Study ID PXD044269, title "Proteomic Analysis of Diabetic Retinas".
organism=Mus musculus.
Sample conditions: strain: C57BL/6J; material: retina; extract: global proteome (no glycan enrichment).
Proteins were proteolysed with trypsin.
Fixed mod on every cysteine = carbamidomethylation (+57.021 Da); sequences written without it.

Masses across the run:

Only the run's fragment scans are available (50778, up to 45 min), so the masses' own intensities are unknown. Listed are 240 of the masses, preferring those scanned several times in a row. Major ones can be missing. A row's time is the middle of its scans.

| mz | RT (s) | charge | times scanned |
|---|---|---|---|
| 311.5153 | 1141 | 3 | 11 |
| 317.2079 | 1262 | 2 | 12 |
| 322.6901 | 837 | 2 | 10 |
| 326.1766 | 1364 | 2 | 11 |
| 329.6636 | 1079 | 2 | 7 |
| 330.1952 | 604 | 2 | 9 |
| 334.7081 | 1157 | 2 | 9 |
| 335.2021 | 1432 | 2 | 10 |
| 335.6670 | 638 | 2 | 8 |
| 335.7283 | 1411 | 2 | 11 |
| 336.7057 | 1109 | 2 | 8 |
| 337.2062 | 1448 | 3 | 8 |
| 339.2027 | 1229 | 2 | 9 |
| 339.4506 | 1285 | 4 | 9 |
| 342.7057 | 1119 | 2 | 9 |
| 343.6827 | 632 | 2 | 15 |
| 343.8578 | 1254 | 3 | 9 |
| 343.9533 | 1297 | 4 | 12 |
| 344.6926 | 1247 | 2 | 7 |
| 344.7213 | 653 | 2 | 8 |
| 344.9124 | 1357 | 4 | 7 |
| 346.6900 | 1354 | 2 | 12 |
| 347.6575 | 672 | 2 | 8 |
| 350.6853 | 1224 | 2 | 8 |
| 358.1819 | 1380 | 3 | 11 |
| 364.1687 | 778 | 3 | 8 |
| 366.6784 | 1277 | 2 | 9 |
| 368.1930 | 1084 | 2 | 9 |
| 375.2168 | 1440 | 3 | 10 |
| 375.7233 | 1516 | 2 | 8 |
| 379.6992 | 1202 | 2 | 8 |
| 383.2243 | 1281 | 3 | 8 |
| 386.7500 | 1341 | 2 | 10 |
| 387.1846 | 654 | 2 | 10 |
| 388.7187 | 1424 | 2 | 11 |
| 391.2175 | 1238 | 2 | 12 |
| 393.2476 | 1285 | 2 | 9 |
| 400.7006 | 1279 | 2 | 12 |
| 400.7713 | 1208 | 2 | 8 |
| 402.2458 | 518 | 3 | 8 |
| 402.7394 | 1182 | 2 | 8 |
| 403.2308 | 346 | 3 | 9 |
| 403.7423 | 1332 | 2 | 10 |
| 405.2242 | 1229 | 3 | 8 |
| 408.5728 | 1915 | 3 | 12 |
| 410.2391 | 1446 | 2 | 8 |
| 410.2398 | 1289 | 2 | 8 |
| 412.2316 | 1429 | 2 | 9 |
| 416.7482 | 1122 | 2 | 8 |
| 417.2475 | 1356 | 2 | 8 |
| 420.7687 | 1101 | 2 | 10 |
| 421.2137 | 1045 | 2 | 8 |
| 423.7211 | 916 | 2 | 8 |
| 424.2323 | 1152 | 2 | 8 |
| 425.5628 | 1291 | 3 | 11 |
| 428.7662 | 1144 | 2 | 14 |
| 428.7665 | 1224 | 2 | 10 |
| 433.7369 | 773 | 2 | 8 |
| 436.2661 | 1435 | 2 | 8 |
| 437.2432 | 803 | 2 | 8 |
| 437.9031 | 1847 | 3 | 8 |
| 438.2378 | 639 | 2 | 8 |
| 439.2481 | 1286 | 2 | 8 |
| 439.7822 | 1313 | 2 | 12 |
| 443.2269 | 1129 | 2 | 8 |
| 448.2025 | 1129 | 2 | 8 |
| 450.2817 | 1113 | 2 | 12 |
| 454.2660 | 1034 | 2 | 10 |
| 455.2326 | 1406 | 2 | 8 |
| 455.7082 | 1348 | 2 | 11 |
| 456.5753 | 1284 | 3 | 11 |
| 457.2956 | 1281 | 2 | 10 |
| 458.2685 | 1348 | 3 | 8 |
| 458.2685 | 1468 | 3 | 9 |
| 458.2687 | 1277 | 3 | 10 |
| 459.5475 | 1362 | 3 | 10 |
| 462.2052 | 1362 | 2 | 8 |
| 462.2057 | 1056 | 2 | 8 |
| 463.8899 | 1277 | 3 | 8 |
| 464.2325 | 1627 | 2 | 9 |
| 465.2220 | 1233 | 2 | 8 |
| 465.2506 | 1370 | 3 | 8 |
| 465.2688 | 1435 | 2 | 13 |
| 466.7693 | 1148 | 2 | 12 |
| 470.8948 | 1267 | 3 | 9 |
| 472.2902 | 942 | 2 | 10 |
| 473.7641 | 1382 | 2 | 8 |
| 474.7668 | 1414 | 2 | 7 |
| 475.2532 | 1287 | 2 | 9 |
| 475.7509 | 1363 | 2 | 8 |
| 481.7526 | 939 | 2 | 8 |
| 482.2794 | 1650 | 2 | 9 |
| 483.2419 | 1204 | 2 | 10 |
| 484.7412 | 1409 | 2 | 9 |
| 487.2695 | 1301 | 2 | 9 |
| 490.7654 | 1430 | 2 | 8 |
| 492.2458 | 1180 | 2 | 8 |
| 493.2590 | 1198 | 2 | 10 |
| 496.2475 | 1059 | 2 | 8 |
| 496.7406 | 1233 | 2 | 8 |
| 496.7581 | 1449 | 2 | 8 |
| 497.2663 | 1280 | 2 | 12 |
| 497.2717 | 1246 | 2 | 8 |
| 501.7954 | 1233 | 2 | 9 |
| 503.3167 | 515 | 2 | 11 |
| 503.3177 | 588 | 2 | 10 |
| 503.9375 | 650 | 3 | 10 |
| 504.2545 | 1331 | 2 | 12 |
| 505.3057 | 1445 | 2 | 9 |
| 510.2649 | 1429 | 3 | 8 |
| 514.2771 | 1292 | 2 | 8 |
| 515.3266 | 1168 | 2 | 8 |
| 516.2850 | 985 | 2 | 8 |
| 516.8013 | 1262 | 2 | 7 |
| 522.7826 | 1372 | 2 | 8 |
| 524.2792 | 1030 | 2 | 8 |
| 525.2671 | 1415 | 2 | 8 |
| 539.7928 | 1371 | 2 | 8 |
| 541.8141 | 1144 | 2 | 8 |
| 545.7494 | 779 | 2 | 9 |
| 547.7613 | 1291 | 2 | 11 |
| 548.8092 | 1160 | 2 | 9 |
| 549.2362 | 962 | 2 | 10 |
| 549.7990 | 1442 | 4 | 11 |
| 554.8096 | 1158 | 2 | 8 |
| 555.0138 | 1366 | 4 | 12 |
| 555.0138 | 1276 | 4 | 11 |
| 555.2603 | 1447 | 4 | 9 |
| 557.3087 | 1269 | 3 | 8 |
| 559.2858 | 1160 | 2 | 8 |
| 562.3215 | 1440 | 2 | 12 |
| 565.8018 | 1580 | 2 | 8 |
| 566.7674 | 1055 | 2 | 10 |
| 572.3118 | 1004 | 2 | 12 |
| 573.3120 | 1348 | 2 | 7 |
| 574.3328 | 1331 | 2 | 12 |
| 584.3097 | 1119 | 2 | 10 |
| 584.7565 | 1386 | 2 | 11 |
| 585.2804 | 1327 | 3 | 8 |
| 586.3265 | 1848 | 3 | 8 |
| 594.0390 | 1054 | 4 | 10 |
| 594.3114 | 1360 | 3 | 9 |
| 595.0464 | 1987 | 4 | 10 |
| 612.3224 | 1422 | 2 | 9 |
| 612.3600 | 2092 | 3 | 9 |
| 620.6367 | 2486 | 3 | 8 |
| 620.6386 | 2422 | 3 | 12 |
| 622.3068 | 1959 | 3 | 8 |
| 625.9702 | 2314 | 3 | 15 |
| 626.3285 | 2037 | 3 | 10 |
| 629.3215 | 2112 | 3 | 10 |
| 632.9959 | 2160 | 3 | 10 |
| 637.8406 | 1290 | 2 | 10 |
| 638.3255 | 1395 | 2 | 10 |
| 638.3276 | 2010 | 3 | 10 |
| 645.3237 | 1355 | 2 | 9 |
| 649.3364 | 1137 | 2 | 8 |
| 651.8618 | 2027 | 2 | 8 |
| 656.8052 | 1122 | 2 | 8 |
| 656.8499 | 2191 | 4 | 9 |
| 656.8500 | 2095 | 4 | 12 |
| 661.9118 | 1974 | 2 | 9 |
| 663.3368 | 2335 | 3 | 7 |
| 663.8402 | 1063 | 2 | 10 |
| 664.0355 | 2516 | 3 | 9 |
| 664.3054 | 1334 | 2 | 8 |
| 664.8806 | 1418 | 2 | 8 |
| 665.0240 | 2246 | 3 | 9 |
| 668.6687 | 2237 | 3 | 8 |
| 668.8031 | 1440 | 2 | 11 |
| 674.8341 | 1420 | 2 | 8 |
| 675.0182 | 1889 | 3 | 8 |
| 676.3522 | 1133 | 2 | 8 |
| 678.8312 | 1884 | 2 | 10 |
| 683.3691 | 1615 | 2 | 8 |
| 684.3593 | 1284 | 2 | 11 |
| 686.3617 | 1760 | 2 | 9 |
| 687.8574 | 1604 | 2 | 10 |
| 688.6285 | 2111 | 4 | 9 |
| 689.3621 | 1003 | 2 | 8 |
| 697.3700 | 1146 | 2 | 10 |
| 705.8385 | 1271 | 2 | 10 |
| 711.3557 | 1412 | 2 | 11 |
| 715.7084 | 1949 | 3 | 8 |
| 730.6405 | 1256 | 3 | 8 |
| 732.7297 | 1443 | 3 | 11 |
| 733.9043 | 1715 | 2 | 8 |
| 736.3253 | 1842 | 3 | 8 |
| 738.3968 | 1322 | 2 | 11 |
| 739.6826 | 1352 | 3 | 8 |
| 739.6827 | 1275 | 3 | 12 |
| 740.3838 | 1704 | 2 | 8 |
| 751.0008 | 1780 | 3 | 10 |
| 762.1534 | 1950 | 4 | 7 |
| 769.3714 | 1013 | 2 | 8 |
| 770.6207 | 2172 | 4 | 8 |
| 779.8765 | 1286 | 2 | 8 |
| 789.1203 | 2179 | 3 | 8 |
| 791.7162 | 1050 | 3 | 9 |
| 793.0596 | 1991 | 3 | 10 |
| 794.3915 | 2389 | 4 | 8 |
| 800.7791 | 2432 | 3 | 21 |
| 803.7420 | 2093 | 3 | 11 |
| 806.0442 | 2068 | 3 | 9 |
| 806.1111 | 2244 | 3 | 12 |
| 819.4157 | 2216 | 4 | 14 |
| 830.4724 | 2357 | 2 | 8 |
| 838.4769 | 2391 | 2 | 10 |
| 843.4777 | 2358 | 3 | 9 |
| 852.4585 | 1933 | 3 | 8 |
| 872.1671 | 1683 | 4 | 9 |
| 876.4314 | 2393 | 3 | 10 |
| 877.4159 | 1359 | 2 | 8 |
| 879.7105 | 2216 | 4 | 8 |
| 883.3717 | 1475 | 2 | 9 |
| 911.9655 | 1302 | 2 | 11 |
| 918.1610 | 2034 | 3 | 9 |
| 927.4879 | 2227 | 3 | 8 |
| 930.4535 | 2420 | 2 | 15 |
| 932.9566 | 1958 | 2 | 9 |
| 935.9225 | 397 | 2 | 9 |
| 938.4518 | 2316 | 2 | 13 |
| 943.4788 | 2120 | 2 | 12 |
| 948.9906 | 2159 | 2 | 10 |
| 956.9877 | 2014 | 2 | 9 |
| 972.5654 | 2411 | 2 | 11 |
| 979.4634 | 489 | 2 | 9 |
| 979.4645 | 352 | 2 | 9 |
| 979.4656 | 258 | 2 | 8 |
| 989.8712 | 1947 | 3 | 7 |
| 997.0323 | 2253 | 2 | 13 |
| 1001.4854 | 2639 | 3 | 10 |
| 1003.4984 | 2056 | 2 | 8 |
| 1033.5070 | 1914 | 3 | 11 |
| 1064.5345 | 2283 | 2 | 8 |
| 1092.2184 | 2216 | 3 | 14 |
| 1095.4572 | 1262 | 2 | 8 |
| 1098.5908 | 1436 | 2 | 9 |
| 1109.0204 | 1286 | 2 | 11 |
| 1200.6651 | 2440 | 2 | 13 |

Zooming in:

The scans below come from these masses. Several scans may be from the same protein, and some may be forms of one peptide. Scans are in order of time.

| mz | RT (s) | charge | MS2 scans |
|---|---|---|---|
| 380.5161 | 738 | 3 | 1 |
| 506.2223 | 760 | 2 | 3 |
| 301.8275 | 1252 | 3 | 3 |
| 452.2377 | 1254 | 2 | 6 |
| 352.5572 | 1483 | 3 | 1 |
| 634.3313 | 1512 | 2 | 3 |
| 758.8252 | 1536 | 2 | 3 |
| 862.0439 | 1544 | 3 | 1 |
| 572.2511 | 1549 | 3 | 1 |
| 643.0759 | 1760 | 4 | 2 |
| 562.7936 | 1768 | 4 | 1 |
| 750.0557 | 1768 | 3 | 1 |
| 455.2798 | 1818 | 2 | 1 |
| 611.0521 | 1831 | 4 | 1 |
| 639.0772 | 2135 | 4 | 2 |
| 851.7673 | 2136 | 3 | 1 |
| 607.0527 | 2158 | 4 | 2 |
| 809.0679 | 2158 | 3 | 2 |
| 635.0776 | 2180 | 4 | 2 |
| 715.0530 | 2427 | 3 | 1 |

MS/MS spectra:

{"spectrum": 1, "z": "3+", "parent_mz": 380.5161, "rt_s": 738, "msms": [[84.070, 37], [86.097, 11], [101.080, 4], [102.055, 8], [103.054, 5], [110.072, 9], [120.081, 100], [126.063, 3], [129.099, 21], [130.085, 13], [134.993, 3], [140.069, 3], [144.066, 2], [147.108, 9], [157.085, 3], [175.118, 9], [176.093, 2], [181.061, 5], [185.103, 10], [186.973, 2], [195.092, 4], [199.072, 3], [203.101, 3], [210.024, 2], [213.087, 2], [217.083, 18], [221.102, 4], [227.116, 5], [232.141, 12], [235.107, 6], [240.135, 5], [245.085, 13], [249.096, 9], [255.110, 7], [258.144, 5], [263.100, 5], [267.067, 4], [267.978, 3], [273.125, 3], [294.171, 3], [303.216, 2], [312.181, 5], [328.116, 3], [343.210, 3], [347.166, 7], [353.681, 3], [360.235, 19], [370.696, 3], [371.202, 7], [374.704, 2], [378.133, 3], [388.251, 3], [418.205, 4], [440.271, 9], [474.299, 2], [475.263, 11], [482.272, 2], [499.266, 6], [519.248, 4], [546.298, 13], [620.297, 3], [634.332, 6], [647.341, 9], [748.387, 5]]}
Putative IDs: {"FDETTADGRK": "firm"}
What each peak is:
- 120.08: imm F
- 360.24: y3
- 546.30: y5
- 130.09: y1-17
- 475.26: y4
- 647.34: y6
- 102.06: imm E
- 235.11: a2
- 748.39: y7
- 263.10: b2
- 343.21: y3-17
- 374.70: y7^2
- 303.22: y2

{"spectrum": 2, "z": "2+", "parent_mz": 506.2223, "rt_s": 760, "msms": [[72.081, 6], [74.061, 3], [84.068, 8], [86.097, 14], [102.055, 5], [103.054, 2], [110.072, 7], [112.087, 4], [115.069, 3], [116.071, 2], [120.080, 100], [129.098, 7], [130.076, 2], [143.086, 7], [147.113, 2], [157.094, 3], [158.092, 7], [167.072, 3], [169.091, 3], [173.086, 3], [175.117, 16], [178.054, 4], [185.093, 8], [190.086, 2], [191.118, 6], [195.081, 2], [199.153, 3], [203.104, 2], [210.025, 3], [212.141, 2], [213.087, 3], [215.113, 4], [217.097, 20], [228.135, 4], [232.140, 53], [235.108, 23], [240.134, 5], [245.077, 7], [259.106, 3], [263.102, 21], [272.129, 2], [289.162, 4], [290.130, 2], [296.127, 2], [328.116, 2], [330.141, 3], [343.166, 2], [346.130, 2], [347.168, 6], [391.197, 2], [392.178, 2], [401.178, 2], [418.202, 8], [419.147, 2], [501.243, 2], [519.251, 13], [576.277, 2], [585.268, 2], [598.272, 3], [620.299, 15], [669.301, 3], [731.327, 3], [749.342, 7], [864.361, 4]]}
Relative to scan 1, this peptide measures about 128.10 Da lighter. The peaks in common include scan 1's b2. Shifted by that mass: scan 1's y2 to 175.12 (y1 here), y3 to 232.14 (y2 here), y4 to 347.17 (y3 here), y5 to 418.20 (y4 here), y6 to 519.25 (y5 here).
Putative IDs: {"FDETTADGR": "firm"}
What each peak is:
- 120.08: imm F
- 232.14: y2
- 235.11: a2
- 263.10: b2
- 175.12: y1
- 620.30: y6
- 519.25: y5
- 418.20: y4
- 185.09: int. TT-18
- 749.34: y7
- 158.09: y1-17
- 245.08: int. DE
- 347.17: y3
- 102.06: imm E
- 112.09: imm R-17
- 864.36: y8
- 215.11: y2-17
- 731.33: y7-18
- 330.14: y3-17
- 74.06: imm T
- 203.10: int. TT
- 401.18: y4-17
- 501.24: y5-18

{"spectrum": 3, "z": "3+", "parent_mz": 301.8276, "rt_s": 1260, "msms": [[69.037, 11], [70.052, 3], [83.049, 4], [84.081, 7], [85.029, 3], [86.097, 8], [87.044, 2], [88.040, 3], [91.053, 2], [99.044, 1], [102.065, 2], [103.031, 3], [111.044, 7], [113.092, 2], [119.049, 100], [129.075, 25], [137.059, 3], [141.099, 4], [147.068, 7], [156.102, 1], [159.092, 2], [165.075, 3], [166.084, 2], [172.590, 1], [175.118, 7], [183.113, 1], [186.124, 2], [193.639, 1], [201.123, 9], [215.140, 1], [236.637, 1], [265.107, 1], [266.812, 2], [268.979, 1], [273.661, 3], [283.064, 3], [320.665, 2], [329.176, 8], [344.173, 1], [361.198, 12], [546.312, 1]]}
Putative IDs: {"DLEGKWR": "good"}
What each peak is:
- 361.20: y2
- 201.12: a2
- 329.18: y5-18^2
- 86.10: imm L/I
- 175.12: y1
- 84.08: imm K-17
- 88.04: a1
- 273.66: y4^2
- 159.09: imm W
- 344.17: y2-17
- 546.31: y4
- 236.64: y3-17^2
- 172.59: y2-17^2

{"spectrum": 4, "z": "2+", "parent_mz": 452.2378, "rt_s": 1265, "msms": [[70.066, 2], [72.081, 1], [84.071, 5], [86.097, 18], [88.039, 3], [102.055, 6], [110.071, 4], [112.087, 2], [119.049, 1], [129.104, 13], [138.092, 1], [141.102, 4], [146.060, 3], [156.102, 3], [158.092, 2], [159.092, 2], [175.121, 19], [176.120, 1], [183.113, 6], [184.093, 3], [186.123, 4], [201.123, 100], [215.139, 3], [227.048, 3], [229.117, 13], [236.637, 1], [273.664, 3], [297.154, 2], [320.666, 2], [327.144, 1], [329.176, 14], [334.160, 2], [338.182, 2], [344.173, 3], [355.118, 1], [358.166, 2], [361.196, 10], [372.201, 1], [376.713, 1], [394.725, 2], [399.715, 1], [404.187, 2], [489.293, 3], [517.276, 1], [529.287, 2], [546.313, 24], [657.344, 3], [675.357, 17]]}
Same neutral mass as scan 3, in a different charge state and at about the same time. Recurring here: that scan's y1, y2, y4 and y4^2.
Putative IDs: {"DLEGKWR": "firm"}
What each peak is:
- 201.12: a2
- 546.31: y4
- 175.12: y1
- 86.10: imm L/I
- 675.36: y5
- 329.18: y5-18^2
- 229.12: b2
- 361.20: y2
- 102.06: imm E
- 186.12: int. GK
- 344.17: y2-17
- 657.34: y5-18
- 273.66: y4^2
- 489.29: y3
- 88.04: a1
- 529.29: y4-17
- 338.18: y5^2
- 358.17: b3
- 158.09: y1-17
- 159.09: imm W
- 112.09: imm R-17
- 394.73: y6^2
- 372.20: int. GKW

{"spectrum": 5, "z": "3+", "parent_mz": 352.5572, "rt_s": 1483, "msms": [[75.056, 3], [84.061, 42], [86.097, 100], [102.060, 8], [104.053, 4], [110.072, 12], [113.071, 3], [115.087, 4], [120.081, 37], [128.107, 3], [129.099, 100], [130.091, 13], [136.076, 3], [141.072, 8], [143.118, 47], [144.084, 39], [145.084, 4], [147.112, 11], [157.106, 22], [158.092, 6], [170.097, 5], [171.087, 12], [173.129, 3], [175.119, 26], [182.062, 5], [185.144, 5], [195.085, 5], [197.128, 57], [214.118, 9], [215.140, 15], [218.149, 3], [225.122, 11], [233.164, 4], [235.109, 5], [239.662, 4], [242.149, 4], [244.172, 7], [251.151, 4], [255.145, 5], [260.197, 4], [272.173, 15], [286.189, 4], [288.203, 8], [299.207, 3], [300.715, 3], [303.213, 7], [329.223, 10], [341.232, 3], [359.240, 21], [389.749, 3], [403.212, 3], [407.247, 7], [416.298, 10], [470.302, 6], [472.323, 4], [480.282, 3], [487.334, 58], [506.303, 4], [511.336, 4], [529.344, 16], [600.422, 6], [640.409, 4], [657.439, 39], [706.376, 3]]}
Putative IDs: {"ELGVGLALRK": "firm"}
What each peak is:
- 86.10: imm L/I
- 487.33: y4
- 657.44: y6
- 215.14: a2
- 225.12: b2-18
- 147.11: y1
- 416.30: y3
- 329.22: y6^2
- 214.12: int. GVG
- 244.17: y4^2
- 303.21: y2
- 600.42: y5
- 242.15: int. GLA
- 286.19: y2-17
- 640.41: y6-17
- 300.72: y5^2
- 341.23: int. ALR

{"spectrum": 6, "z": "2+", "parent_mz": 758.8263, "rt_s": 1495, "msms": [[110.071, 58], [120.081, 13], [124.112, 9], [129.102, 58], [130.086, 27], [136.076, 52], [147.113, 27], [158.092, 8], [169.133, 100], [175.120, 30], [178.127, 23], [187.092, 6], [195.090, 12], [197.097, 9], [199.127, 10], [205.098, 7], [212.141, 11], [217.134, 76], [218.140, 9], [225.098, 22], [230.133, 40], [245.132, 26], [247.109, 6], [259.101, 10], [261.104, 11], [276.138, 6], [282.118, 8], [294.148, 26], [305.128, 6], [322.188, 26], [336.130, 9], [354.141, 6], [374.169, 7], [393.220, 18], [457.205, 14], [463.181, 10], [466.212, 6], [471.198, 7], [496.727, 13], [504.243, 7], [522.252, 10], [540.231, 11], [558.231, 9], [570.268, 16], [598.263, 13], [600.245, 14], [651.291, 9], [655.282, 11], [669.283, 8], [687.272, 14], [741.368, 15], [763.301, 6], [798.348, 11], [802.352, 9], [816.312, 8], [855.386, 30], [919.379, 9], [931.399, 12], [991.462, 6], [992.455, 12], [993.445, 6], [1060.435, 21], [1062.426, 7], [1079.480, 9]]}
Putative IDs: {"LMESHGFEEYM[+15.9949]K": "firm"}
What each peak is:
- 217.13: a2
- 110.07: imm H
- 129.10: y1-18
- 136.08: imm Y
- 855.39: y7-64
- 147.11: y1
- 130.09: y1-17
- 294.15: y2
- 245.13: b2
- 1060.44: b9
- 570.27: a5
- 457.21: y3
- 120.08: imm F
- 598.26: b5
- 931.40: b8
- 655.28: b6
- 522.25: y4-64
- 463.18: int. GFEE
- 919.38: y7
- 336.13: int. ESH-18
- 802.35: b7
- 1079.48: y9-64
- 282.12: int. SHG
- 471.20: int. HGFE
- 374.17: b3
- 276.14: y2-18
- 354.14: int. ESH

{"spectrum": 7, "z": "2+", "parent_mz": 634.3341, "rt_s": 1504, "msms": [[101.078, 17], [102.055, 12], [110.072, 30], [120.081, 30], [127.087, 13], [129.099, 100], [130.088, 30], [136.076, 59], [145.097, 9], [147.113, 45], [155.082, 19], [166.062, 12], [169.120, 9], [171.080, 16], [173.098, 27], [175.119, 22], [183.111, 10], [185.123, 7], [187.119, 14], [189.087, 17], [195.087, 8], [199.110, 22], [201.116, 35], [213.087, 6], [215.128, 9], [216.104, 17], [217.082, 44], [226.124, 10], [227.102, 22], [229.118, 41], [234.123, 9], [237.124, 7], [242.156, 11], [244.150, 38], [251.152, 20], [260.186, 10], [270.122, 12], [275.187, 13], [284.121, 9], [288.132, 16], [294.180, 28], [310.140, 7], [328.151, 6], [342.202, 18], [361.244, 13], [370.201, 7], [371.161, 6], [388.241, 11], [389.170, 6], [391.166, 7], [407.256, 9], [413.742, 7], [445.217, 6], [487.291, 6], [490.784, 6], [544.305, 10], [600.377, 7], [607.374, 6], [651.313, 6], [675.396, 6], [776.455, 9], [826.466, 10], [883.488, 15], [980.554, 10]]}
Putative IDs: {"TDAPGPELQALR": "good"}
What each peak is:
- 217.08: b2
- 175.12: y1
- 189.09: a2
- 883.49: y8
- 102.06: imm E
- 980.55: y9
- 826.47: y7
- 413.74: y7^2
- 600.38: y5
- 487.29: y4
- 490.78: y9^2

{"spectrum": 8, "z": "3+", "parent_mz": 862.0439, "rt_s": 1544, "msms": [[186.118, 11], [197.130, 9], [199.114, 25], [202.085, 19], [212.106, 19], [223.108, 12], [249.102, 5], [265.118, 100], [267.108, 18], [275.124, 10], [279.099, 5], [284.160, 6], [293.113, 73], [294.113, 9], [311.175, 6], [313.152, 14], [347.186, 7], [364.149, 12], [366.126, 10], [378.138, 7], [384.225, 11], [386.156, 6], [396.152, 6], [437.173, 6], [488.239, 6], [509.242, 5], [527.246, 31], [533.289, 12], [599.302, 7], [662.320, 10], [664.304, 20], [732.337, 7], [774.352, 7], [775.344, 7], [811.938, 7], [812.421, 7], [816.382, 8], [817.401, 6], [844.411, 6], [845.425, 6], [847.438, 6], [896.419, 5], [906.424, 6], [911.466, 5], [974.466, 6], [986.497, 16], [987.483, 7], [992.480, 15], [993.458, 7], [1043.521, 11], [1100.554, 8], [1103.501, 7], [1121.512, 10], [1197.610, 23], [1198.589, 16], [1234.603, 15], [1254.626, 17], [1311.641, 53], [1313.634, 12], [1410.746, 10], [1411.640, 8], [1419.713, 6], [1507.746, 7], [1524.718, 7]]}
Putative IDs: {"YEASYDM[+15.9949]SDSGKLESLQHHEEL": "good"}
What each peak is:
- 265.12: a2
- 293.11: b2
- 527.25: y4
- 664.30: y5
- 1234.60: y10
- 992.48: y8
- 364.15: b3
- 1121.51: y9
- 366.13: int. SYD
- 775.34: y6-17
- 378.14: int. HEE-18
- 1103.50: y9-18
- 774.35: y6-18
- 396.15: int. HEE
- 974.47: y8-18
- 1419.71: y12
- 509.24: y4-18

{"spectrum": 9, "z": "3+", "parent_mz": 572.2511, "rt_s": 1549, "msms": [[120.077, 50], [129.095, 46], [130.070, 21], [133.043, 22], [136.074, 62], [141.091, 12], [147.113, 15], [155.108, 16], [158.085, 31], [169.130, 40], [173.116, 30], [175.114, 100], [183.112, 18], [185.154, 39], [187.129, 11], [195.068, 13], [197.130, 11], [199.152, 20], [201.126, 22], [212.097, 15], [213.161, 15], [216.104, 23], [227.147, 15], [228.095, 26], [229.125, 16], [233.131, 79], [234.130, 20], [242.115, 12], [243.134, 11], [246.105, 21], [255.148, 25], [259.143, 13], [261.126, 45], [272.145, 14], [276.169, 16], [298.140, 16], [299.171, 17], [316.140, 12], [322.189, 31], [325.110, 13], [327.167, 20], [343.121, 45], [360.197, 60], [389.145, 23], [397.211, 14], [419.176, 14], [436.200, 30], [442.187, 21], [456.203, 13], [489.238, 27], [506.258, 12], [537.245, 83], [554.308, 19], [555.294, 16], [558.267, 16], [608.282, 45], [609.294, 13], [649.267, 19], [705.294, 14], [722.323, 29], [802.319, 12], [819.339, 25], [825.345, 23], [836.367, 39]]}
Putative IDs: {"M[+15.9949]IVECVMNNATCTR": "firm"}
What each peak is:
- 537.25: y4
- 233.13: a2
- 360.20: b3
- 261.13: b2
- 608.28: y5
- 836.37: y7
- 436.20: y3
- 722.32: y6
- 489.24: b4
- 819.34: y7-17
- 133.04: imm C(cam)
- 649.27: b5
- 276.17: y2
- 705.29: y6-17
- 419.18: y3-17
- 259.14: y2-17
- 197.13: b2-64

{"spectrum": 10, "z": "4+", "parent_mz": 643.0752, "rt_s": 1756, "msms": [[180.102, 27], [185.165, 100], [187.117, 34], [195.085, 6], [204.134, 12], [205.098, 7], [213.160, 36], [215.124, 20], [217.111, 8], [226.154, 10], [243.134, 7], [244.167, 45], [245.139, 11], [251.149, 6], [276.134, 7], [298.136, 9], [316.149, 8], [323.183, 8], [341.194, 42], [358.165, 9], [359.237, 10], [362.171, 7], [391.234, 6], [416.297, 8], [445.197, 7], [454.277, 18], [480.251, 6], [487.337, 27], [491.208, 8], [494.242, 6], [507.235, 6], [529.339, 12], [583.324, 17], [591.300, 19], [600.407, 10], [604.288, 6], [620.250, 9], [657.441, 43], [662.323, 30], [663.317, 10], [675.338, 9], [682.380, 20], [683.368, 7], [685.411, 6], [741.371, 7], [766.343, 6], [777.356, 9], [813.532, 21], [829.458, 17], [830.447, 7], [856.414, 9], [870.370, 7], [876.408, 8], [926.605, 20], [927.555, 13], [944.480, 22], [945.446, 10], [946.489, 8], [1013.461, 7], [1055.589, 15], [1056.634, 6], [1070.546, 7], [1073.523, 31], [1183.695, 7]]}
Compared with scan 5, the neutral mass is about 1513.62 Da heavier. Shared peaks include that scan's y3, y4, y4^2 and y6.
Putative IDs: {"LM[+15.9949]ESHGFEEYM[+15.9949]KELGVGLALRK": "good"}
What each peak is:
- 244.17: y4^2
- 657.44: y6
- 487.34: y4
- 813.53: y8
- 926.61: y9
- 620.25: b10^2
- 416.30: y3
- 362.17: a3
- 870.37: b14-17^2
Apparently also in the isolation window: VLEDFVEIHGK (2+), giving y2 204.13, b2 213.16, y3 341.19, y4 454.28, y7 829.46, y8 944.48, y9 1073.52

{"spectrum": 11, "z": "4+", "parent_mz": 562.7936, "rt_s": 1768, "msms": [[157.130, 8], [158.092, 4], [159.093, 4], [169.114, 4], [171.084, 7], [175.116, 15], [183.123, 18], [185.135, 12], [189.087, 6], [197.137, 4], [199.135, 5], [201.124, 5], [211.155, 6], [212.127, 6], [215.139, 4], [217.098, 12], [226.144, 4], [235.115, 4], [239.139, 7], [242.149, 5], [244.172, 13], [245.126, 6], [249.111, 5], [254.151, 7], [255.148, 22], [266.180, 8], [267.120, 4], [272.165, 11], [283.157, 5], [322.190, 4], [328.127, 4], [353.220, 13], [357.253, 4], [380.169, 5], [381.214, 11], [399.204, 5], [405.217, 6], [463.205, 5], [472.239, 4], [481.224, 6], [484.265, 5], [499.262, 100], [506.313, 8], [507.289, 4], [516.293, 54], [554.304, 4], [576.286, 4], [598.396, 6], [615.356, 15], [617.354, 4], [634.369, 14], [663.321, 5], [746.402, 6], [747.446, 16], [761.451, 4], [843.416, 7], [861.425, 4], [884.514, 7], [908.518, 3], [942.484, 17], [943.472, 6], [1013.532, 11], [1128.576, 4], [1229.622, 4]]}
Putative IDs: {"NQHTLSQPLTDEHLQALFR": "firm"}
What each peak is:
- 747.45: y6
- 175.12: y1
- 634.37: y5
- 506.31: y4
- 884.51: y7
- 481.22: b4
- 663.32: b6-18
- 463.21: b4-18
- 380.17: b3
- 158.09: y1-17
- 1229.62: y10
- 507.29: y8^2
- 322.19: y2
- 1128.58: y9
- 576.29: b5-18

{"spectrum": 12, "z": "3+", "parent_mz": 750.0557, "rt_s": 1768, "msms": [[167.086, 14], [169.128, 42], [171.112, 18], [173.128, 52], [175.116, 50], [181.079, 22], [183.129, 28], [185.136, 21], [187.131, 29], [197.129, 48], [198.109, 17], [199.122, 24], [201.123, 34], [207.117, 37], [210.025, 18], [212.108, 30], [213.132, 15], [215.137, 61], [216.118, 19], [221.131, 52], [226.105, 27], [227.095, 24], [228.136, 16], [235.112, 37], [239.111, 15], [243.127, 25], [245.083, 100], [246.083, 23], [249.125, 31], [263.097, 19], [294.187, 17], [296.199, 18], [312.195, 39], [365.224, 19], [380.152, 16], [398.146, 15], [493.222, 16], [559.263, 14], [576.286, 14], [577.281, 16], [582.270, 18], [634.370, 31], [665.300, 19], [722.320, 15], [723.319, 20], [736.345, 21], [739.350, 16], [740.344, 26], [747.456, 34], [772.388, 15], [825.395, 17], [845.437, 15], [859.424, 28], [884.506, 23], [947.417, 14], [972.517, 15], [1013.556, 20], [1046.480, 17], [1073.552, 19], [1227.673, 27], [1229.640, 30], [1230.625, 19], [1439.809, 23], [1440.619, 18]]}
The same neutral mass as scan 11, at another charge and at about the same time. Shared peaks include scan 11's y1, y5, y6, y7 and y10.
Putative IDs: {"NQHTLSQPLTDEHLQALFR": "good"}
What each peak is:
- 175.12: y1
- 747.46: y6
- 634.37: y5
- 1229.64: y10
- 884.51: y7
- 1013.56: y8
- 577.28: b5-17
- 576.29: b5-18

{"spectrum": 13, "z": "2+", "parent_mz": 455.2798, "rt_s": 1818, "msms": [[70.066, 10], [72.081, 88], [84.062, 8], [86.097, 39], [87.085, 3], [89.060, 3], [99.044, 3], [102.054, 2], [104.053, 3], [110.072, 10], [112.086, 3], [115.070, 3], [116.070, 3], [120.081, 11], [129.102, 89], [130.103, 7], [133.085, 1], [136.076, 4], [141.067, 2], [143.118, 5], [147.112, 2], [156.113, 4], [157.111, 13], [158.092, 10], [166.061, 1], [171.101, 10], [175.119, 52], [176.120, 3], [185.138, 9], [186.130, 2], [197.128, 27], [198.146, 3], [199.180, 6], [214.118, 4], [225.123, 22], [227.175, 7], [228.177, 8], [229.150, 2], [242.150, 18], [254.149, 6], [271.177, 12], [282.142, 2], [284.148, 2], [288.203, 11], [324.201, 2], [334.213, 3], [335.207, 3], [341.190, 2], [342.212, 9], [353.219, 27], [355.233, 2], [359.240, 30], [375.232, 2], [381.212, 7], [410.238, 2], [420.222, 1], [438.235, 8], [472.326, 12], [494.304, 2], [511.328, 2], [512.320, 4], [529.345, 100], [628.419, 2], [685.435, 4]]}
Putative IDs: {"[-18.0106]-ELGVGLALR": "fair"}
What each peak is:
- 529.35: y5
- 72.08: imm V
- 175.12: y1
- 86.10: imm L/I
- 359.24: y3
- 353.22: a4
- 197.13: a2
- 225.12: b2
- 242.15: int. GLA
- 472.33: y4
- 271.18: y2-17
- 288.20: y2
- 158.09: y1-17
- 342.21: y3-17
- 438.24: b5
- 381.21: b4
- 254.15: a3
- 512.32: y5-17
- 685.44: y7
- 214.12: int. GVG
- 176.12: y1 isotope
- 112.09: imm R-17
- 628.42: y6
- 410.24: a5
- 102.05: imm E
- 355.23: int. GLAL
- 282.14: b3
- 420.22: b5-18

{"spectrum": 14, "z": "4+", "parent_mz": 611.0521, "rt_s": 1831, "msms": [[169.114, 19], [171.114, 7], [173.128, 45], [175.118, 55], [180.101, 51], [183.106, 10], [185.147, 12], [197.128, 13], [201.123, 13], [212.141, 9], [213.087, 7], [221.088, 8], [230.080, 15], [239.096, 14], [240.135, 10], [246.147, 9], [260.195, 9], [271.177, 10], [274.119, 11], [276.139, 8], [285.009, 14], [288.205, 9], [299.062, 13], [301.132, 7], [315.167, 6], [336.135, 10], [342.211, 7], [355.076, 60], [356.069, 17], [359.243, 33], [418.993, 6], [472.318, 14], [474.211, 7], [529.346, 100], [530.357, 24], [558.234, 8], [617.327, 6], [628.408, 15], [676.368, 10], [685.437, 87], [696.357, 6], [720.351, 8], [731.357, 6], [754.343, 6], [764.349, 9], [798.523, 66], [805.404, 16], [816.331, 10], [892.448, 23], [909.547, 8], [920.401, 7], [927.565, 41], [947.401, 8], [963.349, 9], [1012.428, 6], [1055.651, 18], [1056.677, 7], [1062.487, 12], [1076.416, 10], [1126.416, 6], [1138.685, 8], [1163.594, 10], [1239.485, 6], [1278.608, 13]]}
Against scan 10, the neutral mass is about 128.09 Da lighter. Moved by the same mass: scan 10's y3 to 288.21 (y2 here), y4 to 359.24 (y3 here), y6 to 529.35 (y5 here), y8 to 685.44 (y7 here), y9 to 798.52 (y8 here).
Putative IDs: {"LM[+15.9949]ESHGFEEYM[+15.9949]KELGVGLALR": "firm"}
What each peak is:
- 529.35: y5
- 685.44: y7
- 798.52: y8
- 175.12: y1
- 927.57: y9
- 359.24: y3
- 1055.65: y10
- 628.41: y6
- 472.32: y4
- 197.13: b2-64
- 271.18: y2-17
- 1076.42: b9
- 288.21: y2
- 947.40: b8
- 276.14: int. M[+15.9949]K
- 909.55: y9-18
- 171.11: int. LG
- 342.21: y3-17
- 1239.49: b10

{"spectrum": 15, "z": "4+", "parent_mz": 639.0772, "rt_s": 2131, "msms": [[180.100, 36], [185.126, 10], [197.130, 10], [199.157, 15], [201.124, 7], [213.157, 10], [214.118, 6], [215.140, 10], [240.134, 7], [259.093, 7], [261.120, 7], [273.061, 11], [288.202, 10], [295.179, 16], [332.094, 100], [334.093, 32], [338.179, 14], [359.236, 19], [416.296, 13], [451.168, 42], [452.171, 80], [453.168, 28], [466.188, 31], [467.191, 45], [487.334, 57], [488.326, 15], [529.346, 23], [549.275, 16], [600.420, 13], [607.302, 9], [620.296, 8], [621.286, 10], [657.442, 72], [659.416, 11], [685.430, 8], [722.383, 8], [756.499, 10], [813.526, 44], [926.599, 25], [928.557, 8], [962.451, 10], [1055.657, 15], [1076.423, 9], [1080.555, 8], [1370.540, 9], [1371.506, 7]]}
Against scan 10, the neutral mass is about 15.99 Da lighter. Recurring here: that scan's y3, y4, y6, y8 and y9.
Putative IDs: {"LM[+15.9949]ESHGFEEYMKELGVGLALRK": "fair", "LMESHGFEEYM[+15.9949]KELGVGLALRK": "speculative"}
What each peak is, assuming the first:
- 657.44: y6
- 487.33: y4
- 813.53: y8
- 926.60: y9
- 1055.66: y10
- 416.30: y3
- 600.42: y5
- 756.50: y7
- 1076.42: b9
- 1370.54: b11
- 214.12: int. GVG

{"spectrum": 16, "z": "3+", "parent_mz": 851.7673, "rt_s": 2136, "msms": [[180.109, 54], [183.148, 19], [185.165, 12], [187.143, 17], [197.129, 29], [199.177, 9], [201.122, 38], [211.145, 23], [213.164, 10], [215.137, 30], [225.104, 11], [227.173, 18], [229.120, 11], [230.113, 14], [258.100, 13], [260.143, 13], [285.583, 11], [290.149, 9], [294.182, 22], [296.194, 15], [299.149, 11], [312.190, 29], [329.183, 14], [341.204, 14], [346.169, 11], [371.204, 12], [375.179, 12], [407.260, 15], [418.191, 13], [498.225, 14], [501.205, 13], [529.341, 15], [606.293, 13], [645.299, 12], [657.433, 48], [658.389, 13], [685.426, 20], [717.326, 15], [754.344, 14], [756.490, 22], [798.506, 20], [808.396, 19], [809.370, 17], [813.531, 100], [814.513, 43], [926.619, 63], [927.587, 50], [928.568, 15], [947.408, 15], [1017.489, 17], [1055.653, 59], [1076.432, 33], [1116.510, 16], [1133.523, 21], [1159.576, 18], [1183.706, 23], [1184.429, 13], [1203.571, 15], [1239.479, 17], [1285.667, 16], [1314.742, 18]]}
Relative to scan 10, this peptide measures about 15.99 Da lighter. Shared peaks include scan 10's y6, y8 and y9.
Putative IDs: {"LM[+15.9949]ESHGFEEYMKELGVGLALRK": "good"}
What each peak is:
- 813.53: y8
- 926.62: y9
- 1055.65: y10
- 657.43: y6
- 1076.43: b9
- 197.13: b2-64
- 1239.48: b10
- 947.41: b8

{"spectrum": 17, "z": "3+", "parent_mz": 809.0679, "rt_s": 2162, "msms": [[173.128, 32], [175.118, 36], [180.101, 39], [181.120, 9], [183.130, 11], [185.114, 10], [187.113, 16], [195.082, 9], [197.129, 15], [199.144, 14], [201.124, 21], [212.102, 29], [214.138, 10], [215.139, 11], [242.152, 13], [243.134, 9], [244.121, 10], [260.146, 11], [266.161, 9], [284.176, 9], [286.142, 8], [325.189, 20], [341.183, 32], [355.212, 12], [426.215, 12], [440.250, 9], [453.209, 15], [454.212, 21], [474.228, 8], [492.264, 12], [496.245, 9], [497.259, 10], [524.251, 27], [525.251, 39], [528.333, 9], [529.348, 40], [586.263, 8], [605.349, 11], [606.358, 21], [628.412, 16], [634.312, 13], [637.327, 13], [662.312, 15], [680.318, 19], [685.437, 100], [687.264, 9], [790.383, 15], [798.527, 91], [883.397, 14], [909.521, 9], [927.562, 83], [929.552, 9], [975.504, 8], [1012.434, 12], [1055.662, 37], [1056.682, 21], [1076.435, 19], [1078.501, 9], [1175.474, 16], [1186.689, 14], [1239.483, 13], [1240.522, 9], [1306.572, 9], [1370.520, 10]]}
Relative to scan 14, the neutral mass is about 16.00 Da lighter. The peaks in common include scan 14's b10, y1, y5, y6, y7, y8, y9 and y10.
Putative IDs: {"LM[+15.9949]ESHGFEEYMKELGVGLALR": "good"}
What each peak is:
- 685.44: y7
- 798.53: y8
- 927.56: y9
- 529.35: y5
- 1055.66: y10
- 175.12: y1
- 1076.44: b9
- 628.41: y6
- 197.13: b2-64
- 883.40: b8-64
- 1186.69: y11
- 1239.48: b10
- 242.15: int. GLA
- 1012.43: b9-64
- 1370.52: b11
- 528.33: y10^2

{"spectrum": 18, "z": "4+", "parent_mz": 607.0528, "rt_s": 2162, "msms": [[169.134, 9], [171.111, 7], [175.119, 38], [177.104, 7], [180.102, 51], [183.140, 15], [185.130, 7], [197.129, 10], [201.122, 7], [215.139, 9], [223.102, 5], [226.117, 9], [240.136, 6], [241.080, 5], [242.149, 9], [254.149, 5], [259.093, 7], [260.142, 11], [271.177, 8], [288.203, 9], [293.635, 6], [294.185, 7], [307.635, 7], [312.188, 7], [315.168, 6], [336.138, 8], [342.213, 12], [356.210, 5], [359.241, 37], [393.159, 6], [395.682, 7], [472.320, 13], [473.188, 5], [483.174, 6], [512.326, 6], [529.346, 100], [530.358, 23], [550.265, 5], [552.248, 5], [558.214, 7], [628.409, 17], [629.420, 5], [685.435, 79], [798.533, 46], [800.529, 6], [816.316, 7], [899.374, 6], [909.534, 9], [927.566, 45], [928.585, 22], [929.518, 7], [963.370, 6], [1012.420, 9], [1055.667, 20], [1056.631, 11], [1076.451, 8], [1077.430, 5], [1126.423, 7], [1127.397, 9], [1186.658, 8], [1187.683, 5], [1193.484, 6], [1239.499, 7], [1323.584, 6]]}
Same neutral mass as scan 17, at another charge and at about the same time. Shared peaks include that scan's b10, y1, y5, y6, y7, y8, y9 and y10.
Putative IDs: {"LM[+15.9949]ESHGFEEYMKELGVGLALR": "good", "LMESHGFEEYM[+15.9949]KELGVGLALR": "speculative"}
What each peak is, assuming the first:
- 529.35: y5
- 685.44: y7
- 798.53: y8
- 927.57: y9
- 175.12: y1
- 359.24: y3
- 1055.67: y10
- 628.41: y6
- 472.32: y4
- 342.21: y3-17
- 260.14: int. MK
- 197.13: b2-64
- 242.15: int. GLA
- 288.20: y2
- 1076.45: b9
- 271.18: y2-17
- 259.09: int. EE
- 1239.50: b10
- 171.11: int. LG
- 307.64: b5^2
- 185.13: int. LA
- 512.33: y5-17
- 241.08: int. EE-18
- 550.27: b5-64
- 552.25: int. EYMK

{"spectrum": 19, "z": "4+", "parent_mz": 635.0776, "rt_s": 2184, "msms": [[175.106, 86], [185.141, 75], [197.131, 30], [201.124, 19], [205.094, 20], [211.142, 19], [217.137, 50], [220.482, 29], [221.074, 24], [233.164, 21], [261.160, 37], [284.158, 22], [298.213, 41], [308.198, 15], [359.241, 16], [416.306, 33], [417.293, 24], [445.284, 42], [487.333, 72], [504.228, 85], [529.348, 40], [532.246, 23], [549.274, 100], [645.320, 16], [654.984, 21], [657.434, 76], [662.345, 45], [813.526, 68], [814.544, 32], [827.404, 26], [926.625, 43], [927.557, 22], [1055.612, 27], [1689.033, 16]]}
Against scan 16, this peptide measures about 16.00 Da lighter. The peaks in common include scan 16's y6, y8 and y9.
Putative IDs: {"LMESHGFEEYMKELGVGLALRK": "tentative"}
What each peak is:
- 657.43: y6
- 487.33: y4
- 813.53: y8
- 217.14: a2
- 926.63: y9
- 298.21: int. LAL
- 416.31: y3

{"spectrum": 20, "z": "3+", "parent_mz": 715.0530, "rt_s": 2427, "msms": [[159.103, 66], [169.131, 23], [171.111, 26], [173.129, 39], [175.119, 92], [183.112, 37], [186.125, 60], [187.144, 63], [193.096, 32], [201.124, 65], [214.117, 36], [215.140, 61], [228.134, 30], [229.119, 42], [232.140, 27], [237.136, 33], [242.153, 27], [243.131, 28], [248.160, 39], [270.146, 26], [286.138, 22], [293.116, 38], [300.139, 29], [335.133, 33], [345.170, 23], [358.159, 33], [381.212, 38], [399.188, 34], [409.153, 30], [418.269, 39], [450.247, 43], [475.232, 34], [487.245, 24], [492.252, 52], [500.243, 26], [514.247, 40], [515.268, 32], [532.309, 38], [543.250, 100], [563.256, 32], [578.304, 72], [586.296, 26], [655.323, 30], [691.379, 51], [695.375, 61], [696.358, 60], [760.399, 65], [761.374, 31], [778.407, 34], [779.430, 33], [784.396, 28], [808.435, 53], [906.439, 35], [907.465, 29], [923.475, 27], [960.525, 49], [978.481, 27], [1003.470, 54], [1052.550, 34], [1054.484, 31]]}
Putative IDs: {"NVVHQLSVTLEDLYNGITK": "firm"}
What each peak is:
- 578.30: b5
- 760.40: b7-18
- 201.12: y4-17^2
- 695.38: y6
- 186.13: a2
- 691.38: b6
- 960.53: b9-18
- 450.25: b4
- 248.16: y2
- 418.27: y4
- 532.31: y5
- 214.12: b2
- 906.44: y8-17
- 778.41: b7
- 358.16: int. LED
- 335.13: int. YNG
- 907.47: y16-17^2
- 923.48: y8

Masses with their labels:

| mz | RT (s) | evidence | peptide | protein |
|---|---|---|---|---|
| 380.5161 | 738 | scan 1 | FDETTADGRK | Fabp5 |
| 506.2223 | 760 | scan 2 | FDETTADGR | Fabp5 |
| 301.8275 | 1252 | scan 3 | DLEGKWR | Fabp5 |
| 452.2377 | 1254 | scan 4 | DLEGKWR | Fabp5 |
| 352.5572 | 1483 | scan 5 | ELGVGLALRK | Fabp5 |
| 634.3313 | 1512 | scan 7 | TDAPGPELQALR | Numa1 |
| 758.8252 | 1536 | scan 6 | LMESHGFEEYM[+15.9949]K | Fabp5 |
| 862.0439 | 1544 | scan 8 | YEASYDM[+15.9949]SDSGKLESLQHHEEL | Pfkp |
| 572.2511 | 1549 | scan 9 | M[+15.9949]IVECVMNNATCTR | Fabp5 |
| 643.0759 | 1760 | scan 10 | LM[+15.9949]ESHGFEEYM[+15.9949]KELGVGLALRK | Fabp5 |
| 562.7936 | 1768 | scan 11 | NQHTLSQPLTDEHLQALFR | Epm2aip1 |
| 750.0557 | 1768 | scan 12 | NQHTLSQPLTDEHLQALFR | Epm2aip1 |
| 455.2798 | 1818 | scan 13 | [-18.0106]-ELGVGLALR (uncertain) | Fabp5, if the peptide is right |
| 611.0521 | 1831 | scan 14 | LM[+15.9949]ESHGFEEYM[+15.9949]KELGVGLALR | Fabp5 |
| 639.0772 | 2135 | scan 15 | LM[+15.9949]ESHGFEEYMKELGVGLALRK (site uncertain) | Fabp5 |
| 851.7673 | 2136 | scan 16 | LM[+15.9949]ESHGFEEYMKELGVGLALRK | Fabp5 |
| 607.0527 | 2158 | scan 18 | LM[+15.9949]ESHGFEEYMKELGVGLALR (site uncertain) | Fabp5 |
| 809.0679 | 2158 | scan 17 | LM[+15.9949]ESHGFEEYMKELGVGLALR | Fabp5 |
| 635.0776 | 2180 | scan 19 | LMESHGFEEYMKELGVGLALRK (uncertain) | Fabp5, if the peptide is right |
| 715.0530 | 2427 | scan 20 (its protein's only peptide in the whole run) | NVVHQLSVTLEDLYNGITK | Dnaja4 (rests on one peptide) |

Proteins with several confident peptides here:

- Scans 1, 2, 3, 4, 5, 6, 9, 10, 14, 15, 16, 17 and 18: 8 peptides of Fatty acid-binding protein 5 (Fabp5, Q05816). These scans cover residues 6-34, 73-82 and 116-129 of its 135 residues. Scans 13 and 19 may belong here too.